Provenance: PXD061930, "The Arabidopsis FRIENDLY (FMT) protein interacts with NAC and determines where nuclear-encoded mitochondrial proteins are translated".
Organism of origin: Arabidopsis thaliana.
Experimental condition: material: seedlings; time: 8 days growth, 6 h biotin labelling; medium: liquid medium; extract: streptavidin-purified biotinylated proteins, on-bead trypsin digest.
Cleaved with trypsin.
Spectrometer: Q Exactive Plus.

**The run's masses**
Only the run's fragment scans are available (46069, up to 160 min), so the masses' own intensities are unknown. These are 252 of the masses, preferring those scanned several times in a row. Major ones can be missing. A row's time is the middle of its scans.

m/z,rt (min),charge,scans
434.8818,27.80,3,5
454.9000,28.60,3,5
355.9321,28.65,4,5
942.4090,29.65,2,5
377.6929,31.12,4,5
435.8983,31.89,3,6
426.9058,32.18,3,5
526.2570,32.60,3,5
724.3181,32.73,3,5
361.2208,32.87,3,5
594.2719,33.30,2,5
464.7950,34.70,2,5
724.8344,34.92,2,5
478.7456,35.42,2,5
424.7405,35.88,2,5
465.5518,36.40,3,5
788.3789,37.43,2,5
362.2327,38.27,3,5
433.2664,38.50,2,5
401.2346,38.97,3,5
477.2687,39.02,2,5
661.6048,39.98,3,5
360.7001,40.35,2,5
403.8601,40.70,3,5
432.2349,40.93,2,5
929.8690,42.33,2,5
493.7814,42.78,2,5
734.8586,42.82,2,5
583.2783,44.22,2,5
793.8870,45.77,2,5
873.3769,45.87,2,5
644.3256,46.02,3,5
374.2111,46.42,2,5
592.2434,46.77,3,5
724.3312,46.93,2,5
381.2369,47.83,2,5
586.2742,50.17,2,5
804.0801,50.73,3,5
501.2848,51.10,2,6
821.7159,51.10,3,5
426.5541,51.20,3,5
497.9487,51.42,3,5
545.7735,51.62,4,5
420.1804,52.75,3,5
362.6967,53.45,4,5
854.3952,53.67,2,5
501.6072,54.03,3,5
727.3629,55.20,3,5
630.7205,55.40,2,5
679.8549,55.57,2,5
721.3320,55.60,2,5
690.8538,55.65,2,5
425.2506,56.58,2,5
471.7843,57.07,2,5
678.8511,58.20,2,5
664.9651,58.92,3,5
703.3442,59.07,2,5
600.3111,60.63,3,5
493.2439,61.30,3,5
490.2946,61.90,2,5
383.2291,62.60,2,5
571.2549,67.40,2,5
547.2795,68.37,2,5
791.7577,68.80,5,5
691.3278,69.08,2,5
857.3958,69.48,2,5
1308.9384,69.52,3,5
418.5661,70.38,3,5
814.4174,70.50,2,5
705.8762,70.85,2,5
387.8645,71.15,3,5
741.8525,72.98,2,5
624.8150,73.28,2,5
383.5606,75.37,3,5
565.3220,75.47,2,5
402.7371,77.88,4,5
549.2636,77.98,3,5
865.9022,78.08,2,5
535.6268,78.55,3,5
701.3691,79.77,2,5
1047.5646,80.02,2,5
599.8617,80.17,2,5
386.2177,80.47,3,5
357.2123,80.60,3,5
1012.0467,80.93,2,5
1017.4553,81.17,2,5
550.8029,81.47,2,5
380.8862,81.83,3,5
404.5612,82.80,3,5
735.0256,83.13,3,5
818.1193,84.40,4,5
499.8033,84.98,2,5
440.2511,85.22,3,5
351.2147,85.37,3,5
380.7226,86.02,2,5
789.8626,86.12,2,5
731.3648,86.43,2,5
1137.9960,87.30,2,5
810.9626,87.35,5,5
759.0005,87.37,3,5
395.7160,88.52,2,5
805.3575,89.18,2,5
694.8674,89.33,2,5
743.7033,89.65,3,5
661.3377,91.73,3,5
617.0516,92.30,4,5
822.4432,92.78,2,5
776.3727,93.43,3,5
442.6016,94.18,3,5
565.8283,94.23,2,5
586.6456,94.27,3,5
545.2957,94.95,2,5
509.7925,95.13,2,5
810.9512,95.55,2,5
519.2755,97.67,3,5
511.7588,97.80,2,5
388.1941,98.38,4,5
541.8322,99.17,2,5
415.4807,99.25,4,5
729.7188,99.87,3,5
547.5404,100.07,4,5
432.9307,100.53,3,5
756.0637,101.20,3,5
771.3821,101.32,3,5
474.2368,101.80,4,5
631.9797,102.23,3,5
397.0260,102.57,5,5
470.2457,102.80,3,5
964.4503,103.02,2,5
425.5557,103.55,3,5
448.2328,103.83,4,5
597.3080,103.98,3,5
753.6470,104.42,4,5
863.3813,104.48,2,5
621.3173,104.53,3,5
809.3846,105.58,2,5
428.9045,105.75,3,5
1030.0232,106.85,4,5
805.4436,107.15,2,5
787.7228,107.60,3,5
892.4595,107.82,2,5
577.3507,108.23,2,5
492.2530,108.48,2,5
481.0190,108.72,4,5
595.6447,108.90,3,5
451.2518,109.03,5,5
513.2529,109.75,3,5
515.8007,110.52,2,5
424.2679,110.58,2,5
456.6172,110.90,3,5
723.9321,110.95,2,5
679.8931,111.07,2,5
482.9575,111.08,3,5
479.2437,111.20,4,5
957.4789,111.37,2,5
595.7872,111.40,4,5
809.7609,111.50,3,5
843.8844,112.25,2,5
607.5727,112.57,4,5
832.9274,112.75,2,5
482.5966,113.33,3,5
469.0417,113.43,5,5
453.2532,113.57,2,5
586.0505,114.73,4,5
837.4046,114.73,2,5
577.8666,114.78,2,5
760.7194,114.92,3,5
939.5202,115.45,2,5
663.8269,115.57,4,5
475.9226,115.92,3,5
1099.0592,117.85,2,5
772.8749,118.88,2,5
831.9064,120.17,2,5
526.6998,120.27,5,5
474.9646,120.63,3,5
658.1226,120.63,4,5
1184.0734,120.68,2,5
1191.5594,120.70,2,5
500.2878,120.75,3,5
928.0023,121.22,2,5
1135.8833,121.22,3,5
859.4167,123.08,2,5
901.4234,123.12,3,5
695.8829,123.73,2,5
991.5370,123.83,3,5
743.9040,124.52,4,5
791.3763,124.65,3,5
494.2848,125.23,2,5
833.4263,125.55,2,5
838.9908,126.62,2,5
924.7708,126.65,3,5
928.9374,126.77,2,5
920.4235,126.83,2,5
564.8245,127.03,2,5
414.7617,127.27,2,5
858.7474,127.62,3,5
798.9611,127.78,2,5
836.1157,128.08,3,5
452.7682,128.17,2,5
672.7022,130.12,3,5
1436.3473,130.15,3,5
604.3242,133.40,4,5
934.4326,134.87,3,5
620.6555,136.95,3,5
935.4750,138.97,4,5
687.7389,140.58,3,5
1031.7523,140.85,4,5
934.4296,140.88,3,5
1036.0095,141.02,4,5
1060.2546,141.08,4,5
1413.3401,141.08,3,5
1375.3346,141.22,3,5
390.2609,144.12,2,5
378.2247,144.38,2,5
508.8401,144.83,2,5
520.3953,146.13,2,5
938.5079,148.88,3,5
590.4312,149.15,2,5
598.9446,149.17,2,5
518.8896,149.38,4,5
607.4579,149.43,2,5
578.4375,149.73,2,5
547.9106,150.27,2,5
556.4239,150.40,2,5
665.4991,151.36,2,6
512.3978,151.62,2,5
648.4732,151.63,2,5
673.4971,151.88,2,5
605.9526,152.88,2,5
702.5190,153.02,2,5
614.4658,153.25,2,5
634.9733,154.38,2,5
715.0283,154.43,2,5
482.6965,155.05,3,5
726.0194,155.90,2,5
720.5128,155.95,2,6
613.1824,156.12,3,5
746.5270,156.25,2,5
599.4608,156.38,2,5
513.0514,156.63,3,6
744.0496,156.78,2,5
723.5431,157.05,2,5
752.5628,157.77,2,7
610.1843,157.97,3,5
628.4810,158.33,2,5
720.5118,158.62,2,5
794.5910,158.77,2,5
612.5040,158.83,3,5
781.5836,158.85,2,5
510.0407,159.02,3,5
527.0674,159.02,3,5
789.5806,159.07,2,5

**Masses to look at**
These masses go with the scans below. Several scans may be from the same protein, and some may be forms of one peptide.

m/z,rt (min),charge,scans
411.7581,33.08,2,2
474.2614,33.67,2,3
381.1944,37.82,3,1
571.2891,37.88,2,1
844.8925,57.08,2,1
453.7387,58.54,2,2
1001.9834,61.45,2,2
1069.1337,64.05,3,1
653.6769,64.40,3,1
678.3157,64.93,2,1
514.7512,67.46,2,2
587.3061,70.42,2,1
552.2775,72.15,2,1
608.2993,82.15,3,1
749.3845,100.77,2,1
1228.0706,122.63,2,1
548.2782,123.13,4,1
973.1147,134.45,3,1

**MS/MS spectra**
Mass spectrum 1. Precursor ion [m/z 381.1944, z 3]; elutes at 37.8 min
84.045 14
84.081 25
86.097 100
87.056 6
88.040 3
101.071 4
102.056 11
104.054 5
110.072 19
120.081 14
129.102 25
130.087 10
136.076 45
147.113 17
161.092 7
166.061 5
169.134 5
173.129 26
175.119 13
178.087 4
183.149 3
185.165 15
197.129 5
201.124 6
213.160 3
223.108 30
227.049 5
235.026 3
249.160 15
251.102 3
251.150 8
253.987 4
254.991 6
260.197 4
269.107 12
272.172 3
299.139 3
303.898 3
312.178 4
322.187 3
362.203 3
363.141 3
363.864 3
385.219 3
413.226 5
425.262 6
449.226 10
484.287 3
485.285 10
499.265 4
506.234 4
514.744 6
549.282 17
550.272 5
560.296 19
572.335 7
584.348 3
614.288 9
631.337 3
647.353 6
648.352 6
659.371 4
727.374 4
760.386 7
Peaks accounted for:
147.113,y1 +K
260.197,y2 +L
631.337,y5 +NEQ
760.386,y6 +E
449.226,y7^2 +H
514.744,y8^2 +M
129.102,y1-H2O
130.087,y1-NH3
506.234,y8-NH3^2
84.045,immonium E-H2O
84.081,immonium K-NH3
86.097,immonium L/I
87.056,immonium N
101.071,immonium Q
102.056,immonium E
104.054,immonium M
110.072,immonium H
Call: LMHENEQLK
Posterior probability: 99%
Also possible: -
Source protein: Golgin candidate 5 (GC5, Q0WVL7)
Another precursor seems to contribute: SYYIDHNTK (3+), giving b2 251.102, y3 362.203, y4 499.265, y5 614.288, y6 727.374

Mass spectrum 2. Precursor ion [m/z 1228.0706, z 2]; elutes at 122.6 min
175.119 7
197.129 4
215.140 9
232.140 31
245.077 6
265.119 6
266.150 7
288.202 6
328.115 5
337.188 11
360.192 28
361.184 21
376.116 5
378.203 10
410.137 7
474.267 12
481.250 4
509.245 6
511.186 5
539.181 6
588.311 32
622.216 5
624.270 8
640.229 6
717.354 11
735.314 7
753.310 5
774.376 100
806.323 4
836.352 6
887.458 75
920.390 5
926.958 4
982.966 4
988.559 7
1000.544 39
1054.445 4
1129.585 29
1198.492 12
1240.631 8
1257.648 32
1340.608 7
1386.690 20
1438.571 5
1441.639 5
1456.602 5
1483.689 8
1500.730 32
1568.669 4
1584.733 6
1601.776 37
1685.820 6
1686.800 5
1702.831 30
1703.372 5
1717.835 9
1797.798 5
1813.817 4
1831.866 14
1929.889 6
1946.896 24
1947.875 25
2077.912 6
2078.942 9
Peaks accounted for:
175.119,y1 +R
232.140,y2 +G
361.184,y3 +E
474.267,y4 +L
588.311,y5 +N
717.354,y6 +E
774.376,y7 +G
887.458,y8 +L
1000.544,y9 +I
1129.585,y10 +E
1257.648,y11 +Q
1386.690,y12 +E
1500.730,y13 +N
1601.776,y14 +T
1702.831,y15 +T
1831.866,y16 +E
1946.896,y17 +D
215.140,b2 +IT
378.203,b3 +Y
509.245,b4 +M
624.270,b5 +D
753.310,b6 +E
1198.492,b10
1568.669,b13 +QEI
197.129,b2-H2O
360.192,b3-H2O
836.352,b7-H2O
1438.571,b12-NH3
481.250,a4
245.077,internal-DE
265.119,internal-TY
376.116,internal-MDE
410.137,internal-YMD
511.186,internal-TYMD
539.181,internal-YMDE
Call: ITYMDETTNEQEILGENLEGR
Posterior probability: 99%
Also possible: -
Source protein: Golgin candidate 5 (GC5, Q0WVL7)

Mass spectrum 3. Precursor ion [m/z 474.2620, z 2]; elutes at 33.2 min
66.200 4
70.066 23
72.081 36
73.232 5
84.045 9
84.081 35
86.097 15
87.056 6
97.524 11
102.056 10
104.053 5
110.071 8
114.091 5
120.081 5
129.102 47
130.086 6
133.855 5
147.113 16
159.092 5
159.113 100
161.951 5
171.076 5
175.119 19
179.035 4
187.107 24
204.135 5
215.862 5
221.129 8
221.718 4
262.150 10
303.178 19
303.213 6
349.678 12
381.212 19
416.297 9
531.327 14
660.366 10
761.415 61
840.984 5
Peaks accounted for:
175.119,y1 +R
303.213,y2 +K
416.297,y3 +L
531.327,y4 +D
660.366,y5 +E
761.415,y6 +T
381.212,y6^2
187.107,b2 +SV
159.113,a2
72.081,immonium V
84.045,immonium E-H2O
84.081,immonium K-NH3
86.097,immonium L/I
102.056,immonium E
Call: SVTEDLKR
Posterior probability: 99%
Also possible: -
Source protein: Golgin candidate 5 (GC5, Q0WVL7)

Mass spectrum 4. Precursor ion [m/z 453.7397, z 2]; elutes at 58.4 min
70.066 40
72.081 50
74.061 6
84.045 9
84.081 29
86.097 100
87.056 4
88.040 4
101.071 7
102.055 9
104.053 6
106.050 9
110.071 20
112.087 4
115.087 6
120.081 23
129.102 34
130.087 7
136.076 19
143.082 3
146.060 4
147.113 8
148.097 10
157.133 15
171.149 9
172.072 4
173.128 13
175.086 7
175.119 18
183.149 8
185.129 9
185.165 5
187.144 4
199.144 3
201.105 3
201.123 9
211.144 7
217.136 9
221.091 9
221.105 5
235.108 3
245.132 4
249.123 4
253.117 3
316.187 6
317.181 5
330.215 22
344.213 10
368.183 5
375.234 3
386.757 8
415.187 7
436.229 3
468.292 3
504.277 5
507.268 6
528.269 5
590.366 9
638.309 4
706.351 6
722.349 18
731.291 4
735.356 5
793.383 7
Peaks accounted for:
175.119,y1 +R
375.234,y3 +SI
504.277,y4 +E
722.349,y6 +SM
793.383,y7 +A
185.129,b2 +LA
157.133,a2
84.045,immonium E-H2O
86.097,immonium L/I
102.055,immonium E
104.053,immonium M
112.087,immonium R-NH3
Call: LASMESIR
Posterior probability: 98%
Also possible: -
Source protein: Golgin candidate 5 (GC5, Q0WVL7)

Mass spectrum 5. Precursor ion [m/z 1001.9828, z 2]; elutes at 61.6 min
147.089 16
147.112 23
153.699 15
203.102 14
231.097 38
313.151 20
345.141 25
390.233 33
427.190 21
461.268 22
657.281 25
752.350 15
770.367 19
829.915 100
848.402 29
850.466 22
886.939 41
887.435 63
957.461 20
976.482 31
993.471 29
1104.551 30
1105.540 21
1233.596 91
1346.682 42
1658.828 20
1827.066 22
Peaks accounted for:
147.112,y1 +K
390.233,y4 +GSV
461.268,y5 +A
848.402,y8 +EEE
976.482,y9 +K
1104.551,y10 +Q
1233.596,y11 +E
1346.682,y12 +I
1658.828,y15 +PSQ
829.915,y15^2
886.939,y16^2 +N
231.097,b2 +TE
345.141,b3 +N
657.281,b6 +PSQ
770.367,b7 +I
752.350,b7-H2O
203.102,a2
993.471,parent-NH3^2
313.151,internal-PSQ
427.190,internal-NPSQ
887.435,y16^2 M+1
Call: TENPSQIEQKEEEAGSVK
Posterior probability: 99%
Also possible: -
Source protein: Golgin candidate 5 (GC5, Q0WVL7)

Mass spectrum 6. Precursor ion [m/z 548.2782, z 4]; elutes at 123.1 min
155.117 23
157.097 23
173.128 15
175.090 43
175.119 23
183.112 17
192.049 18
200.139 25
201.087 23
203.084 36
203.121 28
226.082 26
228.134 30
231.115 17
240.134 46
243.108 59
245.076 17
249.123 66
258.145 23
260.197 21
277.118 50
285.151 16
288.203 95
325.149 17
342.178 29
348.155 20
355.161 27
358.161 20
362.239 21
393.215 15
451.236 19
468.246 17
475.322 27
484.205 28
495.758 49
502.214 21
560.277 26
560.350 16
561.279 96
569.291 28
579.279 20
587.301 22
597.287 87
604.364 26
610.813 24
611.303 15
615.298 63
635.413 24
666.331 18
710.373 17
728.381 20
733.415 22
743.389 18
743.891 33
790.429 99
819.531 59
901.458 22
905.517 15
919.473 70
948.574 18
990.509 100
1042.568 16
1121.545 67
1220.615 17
Peaks accounted for:
362.239,y3 +SKK
475.322,y4 +L
604.364,y5 +E
733.415,y6 +E
790.429,y7 +G
919.473,y8 +E
990.509,y9 +A
495.758,y9^2
1121.545,y10 +M
561.279,y10^2
1220.615,y11 +V
610.813,y11^2
258.145,b2 +EK
502.214,b4 +DE
615.298,b5 +I
728.381,b6 +I
901.458,y8-H2O
451.236,y8-H2O^2
666.331,y12-NH3^2
240.134,b2-H2O
355.161,b3-H2O
484.205,b4-H2O
597.287,b5-H2O
710.373,b6-H2O
587.301,a5
175.090,internal-MA-CO
200.139,internal-IN-CO
201.087,internal-AE
203.084,internal-MA
203.121,internal-VM-CO
228.134,internal-IN
231.115,internal-VM
243.108,internal-NQ
245.076,internal-DE
342.178,internal-NQV
358.161,internal-DEI
Call: EKDEIINQVMAEGEELSKK
Posterior probability: 99%
Also possible: -
Source protein: Golgin candidate 5 (GC5, Q0WVL7)

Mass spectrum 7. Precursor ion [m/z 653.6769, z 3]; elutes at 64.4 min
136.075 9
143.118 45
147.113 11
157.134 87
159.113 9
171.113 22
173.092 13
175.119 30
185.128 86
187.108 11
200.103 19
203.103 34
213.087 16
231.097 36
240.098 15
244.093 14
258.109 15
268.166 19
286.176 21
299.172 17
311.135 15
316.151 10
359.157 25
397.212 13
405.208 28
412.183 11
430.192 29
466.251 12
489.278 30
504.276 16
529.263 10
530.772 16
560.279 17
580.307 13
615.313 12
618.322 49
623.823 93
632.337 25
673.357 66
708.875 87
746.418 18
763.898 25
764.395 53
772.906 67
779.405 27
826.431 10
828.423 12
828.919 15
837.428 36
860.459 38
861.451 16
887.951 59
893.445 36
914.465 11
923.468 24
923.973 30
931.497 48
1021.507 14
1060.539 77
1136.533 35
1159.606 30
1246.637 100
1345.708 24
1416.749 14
Peaks accounted for:
175.119,y1 +R
489.278,y4 +TNV
618.322,y5 +E
746.418,y6 +K
860.459,y7 +N
931.497,y8 +A
466.251,y8^2
1060.539,y9 +E
530.772,y9^2
1159.606,y10 +V
580.307,y10^2
1246.637,y11 +S
623.823,y11^2
1345.708,y12 +V
673.357,y12^2
1416.749,y13 +A
708.875,y13^2
772.906,y14^2 +Q
837.428,y15^2 +E
887.951,y16^2 +T
923.468,y17^2 +A
185.128,b2 +LA
286.176,b3 +T
914.465,y8-NH3
615.313,y11-NH3^2
763.898,y14-H2O^2
764.395,y14-NH3^2
828.423,y15-H2O^2
828.919,y15-NH3^2
268.166,b3-H2O
397.212,b4-H2O
157.134,a2
159.113,internal-VS-CO
173.092,internal-AT
187.108,internal-VS
200.103,internal-QA
203.103,internal-TE-CO
213.087,internal-TE-H2O
231.097,internal-TE
240.098,internal-EQ-H2O
258.109,internal-EQ
299.172,internal-QAV
316.151,internal-SVE
359.157,internal-TEQ
430.192,internal-ATEQ
923.973,y17^2 M+1
Call: LATEQAVSVEANKETNVR
Posterior probability: 99%
Also possible: -
Source protein: Golgin candidate 5 (GC5, Q0WVL7)
Another precursor seems to contribute: AVDQNFQVTER (2+), giving b2 171.113, y3 405.208, y4 504.276, y5 632.337, y6 779.405, y7 893.445, y8 1021.507, y9 1136.533

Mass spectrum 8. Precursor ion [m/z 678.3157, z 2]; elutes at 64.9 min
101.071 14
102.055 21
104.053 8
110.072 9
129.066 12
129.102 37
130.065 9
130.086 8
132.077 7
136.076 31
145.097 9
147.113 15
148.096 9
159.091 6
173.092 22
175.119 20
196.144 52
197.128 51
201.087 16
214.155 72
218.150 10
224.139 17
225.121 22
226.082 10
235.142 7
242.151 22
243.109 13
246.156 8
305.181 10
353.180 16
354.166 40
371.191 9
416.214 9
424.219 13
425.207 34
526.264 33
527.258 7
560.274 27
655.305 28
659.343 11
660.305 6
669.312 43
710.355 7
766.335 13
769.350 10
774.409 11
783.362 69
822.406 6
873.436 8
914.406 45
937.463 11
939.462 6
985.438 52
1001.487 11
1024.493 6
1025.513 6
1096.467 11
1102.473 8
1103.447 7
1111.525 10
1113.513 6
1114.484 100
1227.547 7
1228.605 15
Peaks accounted for:
175.119,y1 +R
425.207,y3 +SY
526.264,y4 +T
655.305,y5 +E
783.362,y6 +Q
914.406,y7 +M
985.438,y8 +A
1114.484,y9 +E
1227.547,y10 +I
242.151,b2 +QI
371.191,b3 +E
766.335,y6-NH3
1096.467,y9-H2O
224.139,b2-H2O
225.121,b2-NH3
353.180,b3-H2O
354.166,b3-NH3
424.219,b4-H2O
101.071,a1
214.155,a2
669.312,parent-H2O^2
173.092,internal-EA-CO
201.087,internal-EA
102.055,immonium E
104.053,immonium M
136.076,immonium Y
Call: QIEAMQETSYR
Posterior probability: 99%
Also possible: -
Source protein: Golgin candidate 5 (GC5, Q0WVL7)

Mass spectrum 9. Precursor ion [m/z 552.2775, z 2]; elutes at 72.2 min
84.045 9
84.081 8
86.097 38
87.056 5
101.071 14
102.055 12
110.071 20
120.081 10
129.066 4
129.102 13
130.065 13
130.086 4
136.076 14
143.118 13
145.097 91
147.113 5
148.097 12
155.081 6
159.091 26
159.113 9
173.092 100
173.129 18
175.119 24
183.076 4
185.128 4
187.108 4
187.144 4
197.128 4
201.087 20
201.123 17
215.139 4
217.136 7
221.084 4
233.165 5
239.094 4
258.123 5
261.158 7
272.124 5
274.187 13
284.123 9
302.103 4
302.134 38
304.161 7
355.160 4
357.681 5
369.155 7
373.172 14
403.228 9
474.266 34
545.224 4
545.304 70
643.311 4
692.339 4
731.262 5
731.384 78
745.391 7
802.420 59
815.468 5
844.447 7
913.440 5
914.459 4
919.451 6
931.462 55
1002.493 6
Peaks accounted for:
175.119,y1 +R
304.161,y2 +E
403.228,y3 +V
474.266,y4 +A
545.304,y5 +A
731.384,y6 +W
802.420,y7 +A
931.462,y8 +E
1002.493,y9 +A
173.092,b2 +TA
302.134,b3 +E
373.172,b4 +A
357.681,y6-NH3^2
155.081,b2-H2O
284.123,b3-H2O
355.160,b4-H2O
145.097,a2
183.076,internal-AE-H2O
201.087,internal-AE
258.123,internal-AW
272.124,internal-AEA
84.045,immonium E-H2O
102.055,immonium E
159.091,immonium W
Call: TAEAWAAVER
Posterior probability: 99%
Also possible: -
Source protein: Golgin candidate 5 (GC5, Q0WVL7)

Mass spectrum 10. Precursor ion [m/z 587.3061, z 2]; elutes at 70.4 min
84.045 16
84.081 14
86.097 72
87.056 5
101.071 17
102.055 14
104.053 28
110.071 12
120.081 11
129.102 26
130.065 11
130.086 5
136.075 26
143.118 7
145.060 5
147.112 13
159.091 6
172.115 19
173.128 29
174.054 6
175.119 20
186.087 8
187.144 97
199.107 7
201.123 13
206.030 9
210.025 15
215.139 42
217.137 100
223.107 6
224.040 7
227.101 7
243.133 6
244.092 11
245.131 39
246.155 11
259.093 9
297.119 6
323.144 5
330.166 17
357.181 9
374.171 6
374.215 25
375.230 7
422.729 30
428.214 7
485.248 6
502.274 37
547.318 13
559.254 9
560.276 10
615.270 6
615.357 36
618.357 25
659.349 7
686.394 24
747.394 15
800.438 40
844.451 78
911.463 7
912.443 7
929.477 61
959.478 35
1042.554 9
Peaks accounted for:
175.119,y1 +R
246.155,y2 +A
374.215,y4 +GA
502.274,y5 +Q
615.357,y6 +L
686.394,y7 +A
800.438,y8 +N
929.477,y9 +E
1042.554,y10 +L
245.131,b2 +ML
374.171,b3 +E
559.254,b5 +NA
485.248,y5-NH3
911.463,y9-H2O
912.443,y9-NH3
217.137,a2
186.087,internal-NA
215.139,internal-LE-CO
243.133,internal-LE
244.092,internal-EN
428.214,internal-LENA
84.045,immonium E-H2O
86.097,immonium L/I
87.056,immonium N
101.071,immonium Q
102.055,immonium E
104.053,immonium M
Call: MLENALQGAAR
Posterior probability: 99%
Also possible: -
Source protein: Golgin candidate 5 (GC5, Q0WVL7)

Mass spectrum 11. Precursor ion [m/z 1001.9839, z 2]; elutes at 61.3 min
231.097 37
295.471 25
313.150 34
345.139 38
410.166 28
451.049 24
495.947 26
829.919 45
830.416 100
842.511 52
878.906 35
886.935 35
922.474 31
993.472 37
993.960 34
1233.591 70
The same precursor as scan 5 and at about the same time. The peaks in common include scan 5's b2, b3, y11, y15^2 and y16^2.
Peaks accounted for:
1233.591,y11
829.919,y15^2
886.935,y16^2 +N
231.097,b2 +TE
345.139,b3 +N
993.472,parent-NH3^2
313.150,internal-PSQ
Call: TENPSQIEQKEEEAGSVK
Posterior probability: 60%
Also possible: anything else, 40%
Source protein: Golgin candidate 5 (GC5, Q0WVL7), if the peptide is right

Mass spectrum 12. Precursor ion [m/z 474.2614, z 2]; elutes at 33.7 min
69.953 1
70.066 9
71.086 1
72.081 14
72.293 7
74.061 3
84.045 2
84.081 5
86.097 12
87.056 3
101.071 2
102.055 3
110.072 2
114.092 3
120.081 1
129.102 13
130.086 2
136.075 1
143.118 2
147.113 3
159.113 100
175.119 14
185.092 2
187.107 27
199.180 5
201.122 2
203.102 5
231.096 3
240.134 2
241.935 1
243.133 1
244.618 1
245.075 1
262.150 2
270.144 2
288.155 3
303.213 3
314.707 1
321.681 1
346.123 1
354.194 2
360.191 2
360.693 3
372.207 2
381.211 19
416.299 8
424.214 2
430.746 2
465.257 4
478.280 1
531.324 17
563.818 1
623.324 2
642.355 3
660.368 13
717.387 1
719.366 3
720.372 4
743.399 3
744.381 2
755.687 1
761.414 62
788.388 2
Same precursor as scan 3 and at about the same time. The peaks in common include scan 3's b2, y1, y2, y3, y4, y5, y6 and y6^2.
Peaks accounted for:
175.119,y1 +R
303.213,y2 +K
416.299,y3 +L
531.324,y4 +D
660.368,y5 +E
761.414,y6 +T
381.211,y6^2
430.746,y7^2 +V
187.107,b2 +SV
288.155,b3 +T
642.355,y5-H2O
321.681,y5-H2O^2
743.399,y6-H2O
744.381,y6-NH3
372.207,y6-H2O^2
270.144,b3-H2O
159.113,a2
465.257,parent-H2O^2
201.122,internal-VT
203.102,internal-TE-CO
231.096,internal-TE
245.075,internal-ED
346.123,internal-TED
72.081,immonium V
74.061,immonium T
84.045,immonium E-H2O
84.081,immonium K-NH3
86.097,immonium L/I
102.055,immonium E
Call: SVTEDLKR
Posterior probability: 99%
Also possible: -
Source protein: Golgin candidate 5 (GC5, Q0WVL7)

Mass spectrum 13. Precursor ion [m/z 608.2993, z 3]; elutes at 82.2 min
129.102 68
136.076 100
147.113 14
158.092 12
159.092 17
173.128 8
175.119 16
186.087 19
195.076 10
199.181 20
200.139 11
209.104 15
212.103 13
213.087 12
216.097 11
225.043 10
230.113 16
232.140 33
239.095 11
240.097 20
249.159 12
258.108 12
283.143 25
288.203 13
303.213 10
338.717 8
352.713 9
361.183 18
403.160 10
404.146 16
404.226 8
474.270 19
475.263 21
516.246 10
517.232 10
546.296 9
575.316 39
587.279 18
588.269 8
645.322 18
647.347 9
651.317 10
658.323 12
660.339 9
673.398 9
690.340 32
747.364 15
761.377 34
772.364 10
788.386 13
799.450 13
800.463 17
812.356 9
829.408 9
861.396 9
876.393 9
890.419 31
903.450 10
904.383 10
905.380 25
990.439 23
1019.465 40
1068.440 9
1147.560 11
Peaks accounted for:
175.119,y1 +R
232.140,y2 +G
361.183,y3 +E
474.270,y4 +L
575.316,y5 +T
690.340,y6 +D
761.377,y7 +A
890.419,y8 +E
1019.465,y9 +E
1147.560,y10 +K
645.322,y12^2 +AA
258.108,b2 +QE
158.092,y1-NH3
240.097,b2-H2O
403.160,b3-H2O
404.146,b3-NH3
516.246,b4-H2O
517.232,b4-NH3
587.279,b5-H2O
588.269,b5-NH3
658.323,b6-H2O
230.113,a2
200.139,internal-AK
136.076,immonium Y
Call: QEYLAAKEEADTLEGR
Posterior probability: 99%
Also possible: -
Source protein: Golgin candidate 5 (GC5, Q0WVL7)

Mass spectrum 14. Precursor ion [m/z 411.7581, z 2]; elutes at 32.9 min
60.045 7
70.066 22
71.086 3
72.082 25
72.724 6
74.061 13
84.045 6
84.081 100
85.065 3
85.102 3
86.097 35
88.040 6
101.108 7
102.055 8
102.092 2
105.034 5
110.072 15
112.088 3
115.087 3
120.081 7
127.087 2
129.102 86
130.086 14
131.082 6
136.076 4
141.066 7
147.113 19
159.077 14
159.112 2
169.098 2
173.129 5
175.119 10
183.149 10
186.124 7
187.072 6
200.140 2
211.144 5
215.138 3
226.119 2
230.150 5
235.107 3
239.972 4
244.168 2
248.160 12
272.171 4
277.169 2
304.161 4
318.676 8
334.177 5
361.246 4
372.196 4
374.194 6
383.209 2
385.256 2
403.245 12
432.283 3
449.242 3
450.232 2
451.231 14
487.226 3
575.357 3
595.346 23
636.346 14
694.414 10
Peaks accounted for:
147.113,y1 +K
248.160,y2 +T
361.246,y3 +L
432.283,y4 +A
595.346,y5 +Y
694.414,y6 +V
575.357,b5
129.102,y1-H2O
130.086,y1-NH3
230.150,y2-H2O
211.144,b2-NH3
101.108,a1
403.245,parent-NH3^2
334.177,internal-VYA
449.242,internal-YALT
72.082,immonium V
74.061,immonium T
84.081,immonium K-NH3
86.097,immonium L/I
136.076,immonium Y
Call: KVYALTK
Posterior probability: 99%
Also possible: -
Source protein: Golgin candidate 5 (GC5, Q0WVL7)

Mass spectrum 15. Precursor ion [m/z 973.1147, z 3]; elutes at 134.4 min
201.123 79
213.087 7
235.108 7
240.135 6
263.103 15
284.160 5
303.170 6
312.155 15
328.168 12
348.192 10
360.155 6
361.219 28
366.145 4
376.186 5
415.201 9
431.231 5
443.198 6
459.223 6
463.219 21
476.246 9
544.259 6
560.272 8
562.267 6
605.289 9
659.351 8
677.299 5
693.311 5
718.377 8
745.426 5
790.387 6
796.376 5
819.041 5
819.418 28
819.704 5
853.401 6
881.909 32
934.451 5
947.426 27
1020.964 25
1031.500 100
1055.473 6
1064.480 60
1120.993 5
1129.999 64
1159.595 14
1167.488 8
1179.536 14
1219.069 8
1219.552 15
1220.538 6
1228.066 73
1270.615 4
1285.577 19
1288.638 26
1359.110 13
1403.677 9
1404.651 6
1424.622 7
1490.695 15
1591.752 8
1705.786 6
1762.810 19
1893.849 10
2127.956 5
Peaks accounted for:
361.219,y3 +SVR
476.246,y4 +D
605.289,y5 +E
718.377,y6 +L
819.418,y7 +T
934.451,y8 +D
1031.500,y9 +P
1159.595,y10 +K
1288.638,y11 +E
1403.677,y12 +D
1490.695,y13 +S
1591.752,y14 +T
796.376,y14^2
1705.786,y15 +N
853.401,y15^2
1762.810,y16 +G
881.909,y16^2
1893.849,y17 +M
947.426,y17^2
1020.964,y18^2 +F
2127.956,y19 +S
1064.480,y19^2
1129.999,y20^2 +M
1179.536,y21^2 +V
1228.066,y22^2 +P
1285.577,y23^2 +D
1359.110,y24^2 +F
201.123,b2 +SL
348.192,b3 +F
463.219,b4 +D
560.272,b5 +P
790.387,b7 +VM
459.223,y4-NH3
1055.473,y19-H2O^2
1120.993,y20-H2O^2
1219.552,y22-NH3^2
213.087,internal-DP
235.108,internal-SF
263.103,internal-FD
312.155,internal-DPV
328.168,internal-PVM
360.155,internal-FDP
366.145,internal-MSF
376.186,internal-LFD
415.201,internal-PVMS
443.198,internal-DPVM
562.267,internal-PVMSF
693.311,internal-PVMSFM
Call: SLFDPVMSFMGNTSDEKPDTLEDSVR
Posterior probability: 99%
Also possible: -
Source protein: Golgin candidate 5 (GC5, Q0WVL7)

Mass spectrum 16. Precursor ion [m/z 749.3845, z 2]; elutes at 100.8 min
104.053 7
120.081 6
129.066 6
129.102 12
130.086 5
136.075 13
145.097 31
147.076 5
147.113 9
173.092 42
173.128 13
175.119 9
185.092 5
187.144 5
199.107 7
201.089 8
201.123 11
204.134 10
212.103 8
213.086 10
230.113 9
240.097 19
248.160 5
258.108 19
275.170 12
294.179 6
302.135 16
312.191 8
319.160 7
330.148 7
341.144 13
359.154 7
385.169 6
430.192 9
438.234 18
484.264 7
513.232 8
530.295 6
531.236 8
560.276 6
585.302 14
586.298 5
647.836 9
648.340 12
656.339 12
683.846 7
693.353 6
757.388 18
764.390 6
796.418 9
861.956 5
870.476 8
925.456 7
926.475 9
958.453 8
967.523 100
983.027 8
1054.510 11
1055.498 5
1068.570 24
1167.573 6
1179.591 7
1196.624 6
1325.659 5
Peaks accounted for:
147.113,y1 +K
204.134,y2 +G
275.170,y3 +A
438.234,y4 +Y
585.302,y5 +F
656.339,y6 +A
757.388,y7 +T
870.476,y8 +L
967.523,y9 +P
484.264,y9^2
1068.570,y10 +T
1196.624,y11 +Q
1325.659,y12 +E
173.092,b2 +TA
302.135,b3 +E
430.192,b4 +Q
531.236,b5 +T
129.102,y1-H2O
130.086,y1-NH3
513.232,b5-H2O
145.097,a2
129.066,internal-AG
199.107,internal-TP
212.103,internal-QT-H2O
230.113,internal-QT
240.097,internal-EQ-H2O
258.108,internal-EQ
294.179,internal-TPL-H2O
312.191,internal-TPL
341.144,internal-EQT-H2O
359.154,internal-EQT
530.295,internal-PLTAF
120.081,immonium F
136.075,immonium Y
Call: TAEQTPLTAFYAGK
Posterior probability: 99%
Also possible: -
Source protein: Aldehyde dehydrogenase family 2 member B4, mitochondrial (ALDH2B4, Q9SU63)
Another precursor seems to contribute: MPTLEEYGTNLTK (2+), giving y2 248.160, b3 330.148, y7 796.418, y8 925.456, y9 1054.510

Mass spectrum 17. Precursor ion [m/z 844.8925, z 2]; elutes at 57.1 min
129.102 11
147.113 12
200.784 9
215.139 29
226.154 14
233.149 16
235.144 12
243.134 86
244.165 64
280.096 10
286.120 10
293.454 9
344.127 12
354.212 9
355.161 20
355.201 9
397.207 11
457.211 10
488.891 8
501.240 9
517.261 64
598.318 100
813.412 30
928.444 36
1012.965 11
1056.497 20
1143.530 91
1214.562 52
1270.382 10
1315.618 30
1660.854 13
Peaks accounted for:
147.113,y1 +K
244.165,y2 +P
598.318,y5 +PEQ
813.412,y7 +SQ
928.444,y8 +D
1056.497,y9 +Q
1143.530,y10 +S
1214.562,y11 +A
1315.618,y12 +T
243.134,b2 +LE
129.102,y1-H2O
226.154,y2-H2O
354.212,y3-H2O
355.201,y3-NH3
457.211,b4-H2O
215.139,a2
355.161,internal-QPE
Call: LEMTASQDSQPEQPK
Posterior probability: 99%
Also possible: -
Source protein: Golgin candidate 5 (GC5, Q0WVL7)

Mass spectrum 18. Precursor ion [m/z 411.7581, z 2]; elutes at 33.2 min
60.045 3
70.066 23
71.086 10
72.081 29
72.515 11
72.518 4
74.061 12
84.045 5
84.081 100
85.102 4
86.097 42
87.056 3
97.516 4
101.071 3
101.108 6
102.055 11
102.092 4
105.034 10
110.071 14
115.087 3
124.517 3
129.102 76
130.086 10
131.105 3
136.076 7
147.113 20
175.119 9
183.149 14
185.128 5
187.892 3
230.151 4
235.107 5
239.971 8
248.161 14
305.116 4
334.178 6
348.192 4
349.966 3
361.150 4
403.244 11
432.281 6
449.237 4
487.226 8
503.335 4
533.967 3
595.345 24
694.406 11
The same precursor as scan 14 and at about the same time. The peaks in common include scan 14's y1, y2, y4, y5 and y6.
Peaks accounted for:
147.113,y1 +K
248.161,y2 +T
432.281,y4 +AL
595.345,y5 +Y
694.406,y6 +V
129.102,y1-H2O
130.086,y1-NH3
230.151,y2-H2O
101.108,a1
403.244,parent-NH3^2
334.178,internal-VYA
348.192,internal-YAL
449.237,internal-YALT
72.081,immonium V
74.061,immonium T
84.081,immonium K-NH3
86.097,immonium L/I
136.076,immonium Y
Call: KVYALTK
Posterior probability: 98%
Also possible: -
Source protein: Golgin candidate 5 (GC5, Q0WVL7)

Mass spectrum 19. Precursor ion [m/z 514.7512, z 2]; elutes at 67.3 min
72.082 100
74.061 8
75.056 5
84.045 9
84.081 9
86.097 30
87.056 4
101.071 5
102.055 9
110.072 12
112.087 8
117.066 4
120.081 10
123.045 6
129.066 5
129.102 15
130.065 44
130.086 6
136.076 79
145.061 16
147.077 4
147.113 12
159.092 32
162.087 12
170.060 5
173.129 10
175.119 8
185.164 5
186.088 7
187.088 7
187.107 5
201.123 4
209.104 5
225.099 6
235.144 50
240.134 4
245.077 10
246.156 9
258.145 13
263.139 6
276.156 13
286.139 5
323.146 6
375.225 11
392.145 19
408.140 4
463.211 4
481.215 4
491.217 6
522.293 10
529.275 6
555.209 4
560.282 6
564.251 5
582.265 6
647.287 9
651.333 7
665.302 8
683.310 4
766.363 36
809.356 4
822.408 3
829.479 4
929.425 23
Peaks accounted for:
147.113,y1 +K
276.156,y2 +E
375.225,y3 +V
522.293,y4 +F
651.333,y5 +E
766.363,y6 +D
929.425,y7 +Y
263.139,b2 +VY
129.102,y1-H2O
130.086,y1-NH3
258.145,y2-H2O
235.144,a2
245.077,internal-DE
392.145,internal-DEF
408.140,internal-YDE
491.217,internal-DEFV
555.209,internal-YDEF
72.082,immonium V
84.045,immonium E-H2O
84.081,immonium K-NH3
102.055,immonium E
120.081,immonium F
136.076,immonium Y
Call: VYDEFVEK
Posterior probability: 99%
Also possible: -
Source protein: Aldehyde dehydrogenase family 2 member B4, mitochondrial (ALDH2B4, Q9SU63) (or a close relative)

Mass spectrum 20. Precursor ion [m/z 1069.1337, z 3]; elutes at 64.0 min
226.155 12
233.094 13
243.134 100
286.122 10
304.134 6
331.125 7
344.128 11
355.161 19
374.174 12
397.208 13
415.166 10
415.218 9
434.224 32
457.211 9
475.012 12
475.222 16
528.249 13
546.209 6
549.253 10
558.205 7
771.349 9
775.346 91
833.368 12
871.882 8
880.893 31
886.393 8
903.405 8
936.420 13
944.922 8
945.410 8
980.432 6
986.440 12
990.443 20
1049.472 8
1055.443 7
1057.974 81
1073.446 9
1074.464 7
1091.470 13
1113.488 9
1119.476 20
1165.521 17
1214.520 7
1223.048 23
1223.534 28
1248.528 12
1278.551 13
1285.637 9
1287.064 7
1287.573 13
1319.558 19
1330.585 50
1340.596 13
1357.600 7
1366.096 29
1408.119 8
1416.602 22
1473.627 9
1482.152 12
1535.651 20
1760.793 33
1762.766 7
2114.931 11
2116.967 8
Against scan 17, the neutral mass is about 1516.61 Da heavier. The peaks in common include that scan's b2. Shifted by that mass: scan 17's y2 to 1760.793 (y16 here), y5 to 2114.931 (y19 here).
Peaks accounted for:
434.224,y4
549.253,y5 +D
775.346,y7 +PE
903.405,y8 +Q
990.443,y9 +S
1119.476,y10 +E
1248.528,y11 +E
1319.558,y12 +A
1535.651,y14 +SE
1760.793,y16 +PK
880.893,y16^2
944.922,y17^2 +Q
2114.931,y19 +PE
1057.974,y19^2
1165.521,y21^2 +SQ
1223.048,y22^2 +D
1287.064,y23^2 +Q
1330.585,y24^2 +S
1366.096,y25^2 +A
1416.602,y26^2 +T
1482.152,y27^2 +M
243.134,b2 +LE
374.174,b3 +M
475.222,b4 +T
1091.470,b10
886.393,y8-NH3
871.882,y16-H2O^2
936.420,y17-NH3^2
1049.472,y19-NH3^2
1113.488,y20-NH3^2
1214.520,y22-NH3^2
1278.551,y23-NH3^2
1357.600,y25-NH3^2
1408.119,y26-NH3^2
1473.627,y27-NH3^2
457.211,b4-H2O
528.249,b5-H2O
945.410,b9-H2O
1073.446,b10-H2O
226.155,internal-PK
233.094,internal-MT
286.122,internal-MTA-H2O
304.134,internal-MTA
331.125,internal-SQD
355.161,internal-QPE
558.205,internal-PEDSE
1287.573,y23^2 M+1
Call: LEMTASQDSQPEQPKSEAEESQPEDSEAK
Posterior probability: 99%
Also possible: -
Source protein: Golgin candidate 5 (GC5, Q0WVL7)

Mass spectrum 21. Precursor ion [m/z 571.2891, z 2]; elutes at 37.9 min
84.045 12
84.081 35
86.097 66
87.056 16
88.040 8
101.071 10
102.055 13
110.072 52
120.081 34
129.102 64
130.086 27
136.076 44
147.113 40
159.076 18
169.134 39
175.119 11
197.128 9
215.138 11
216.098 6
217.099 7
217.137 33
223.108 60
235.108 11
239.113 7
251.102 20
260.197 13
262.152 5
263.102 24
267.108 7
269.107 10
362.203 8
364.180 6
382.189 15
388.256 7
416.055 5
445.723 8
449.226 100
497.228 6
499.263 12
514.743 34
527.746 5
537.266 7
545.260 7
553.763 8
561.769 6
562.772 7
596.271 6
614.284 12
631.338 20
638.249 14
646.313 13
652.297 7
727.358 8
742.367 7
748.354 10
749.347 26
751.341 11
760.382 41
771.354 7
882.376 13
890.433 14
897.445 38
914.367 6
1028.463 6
The same neutral mass as scan 1, at another charge and at about the same time. Shared peaks include that scan's y1, y2, y5, y6, y7^2 and y8^2.
Peaks accounted for:
147.113,y1 +K
260.197,y2 +L
388.256,y3 +Q
631.338,y5 +NE
760.382,y6 +E
897.445,y7 +H
449.226,y7^2
514.743,y8^2 +M
382.189,b3 +LMH
882.376,b7
129.102,y1-H2O
130.086,y1-NH3
742.367,y6-H2O
364.180,b3-H2O
217.137,a2
562.772,parent-NH3^2
239.113,internal-HE-CO
267.108,internal-HE
269.107,internal-MH
84.045,immonium E-H2O
84.081,immonium K-NH3
86.097,immonium L/I
87.056,immonium N
101.071,immonium Q
102.055,immonium E
110.072,immonium H
Call: LMHENEQLK
Posterior probability: 99%
Also possible: -
Source protein: Golgin candidate 5 (GC5, Q0WVL7)
Another precursor seems to contribute: SYYIDHNTK (2+), giving b2 251.102, y3 362.203, y4 499.263, y5 614.284, y7 890.433

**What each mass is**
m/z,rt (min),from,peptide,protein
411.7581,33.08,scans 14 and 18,KVYALTK,GC5
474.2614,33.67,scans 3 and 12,SVTEDLKR,GC5
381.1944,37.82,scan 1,LMHENEQLK,GC5
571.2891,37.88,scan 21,LMHENEQLK,GC5
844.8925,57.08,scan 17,LEMTASQDSQPEQPK,GC5
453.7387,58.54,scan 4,LASMESIR,GC5
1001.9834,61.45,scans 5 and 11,TENPSQIEQKEEEAGSVK,GC5
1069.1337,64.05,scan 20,LEMTASQDSQPEQPKSEAEESQPEDSEAK,GC5
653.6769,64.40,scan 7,LATEQAVSVEANKETNVR,GC5
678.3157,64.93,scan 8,QIEAMQETSYR,GC5
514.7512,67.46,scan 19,VYDEFVEK,ALDH2B4 (or a close relative)
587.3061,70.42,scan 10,MLENALQGAAR,GC5
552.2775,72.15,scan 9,TAEAWAAVER,GC5
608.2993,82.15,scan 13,QEYLAAKEEADTLEGR,GC5
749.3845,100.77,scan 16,TAEQTPLTAFYAGK,ALDH2B4
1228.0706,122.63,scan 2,ITYMDETTNEQEILGENLEGR,GC5
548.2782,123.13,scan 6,EKDEIINQVMAEGEELSKK,GC5
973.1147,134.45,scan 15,SLFDPVMSFMGNTSDEKPDTLEDSVR,GC5

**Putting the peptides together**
- Scans 1, 2, 3, 4, 5, 6, 7, 8, 9, 10, 12, 13, 14, 15, 17, 18, 20 and 21: 15 peptides of Golgin candidate 5 (GC5, Q0WVL7). These scans cover residues 64-125, 181-209, 230-250, 351-361, 373-389, 413-419, 440-458, 626-646, 713-728 and 871-878 of its 956 residues. Scan 11 may belong here too.
- Scans 16 and 19: 2 peptides of Aldehyde dehydrogenase family 2 member B4, mitochondrial (ALDH2B4, Q9SU63). These scans cover residues 230-243 and 351-358 of its 538 residues. 1 of the peptides could also come from a close relative.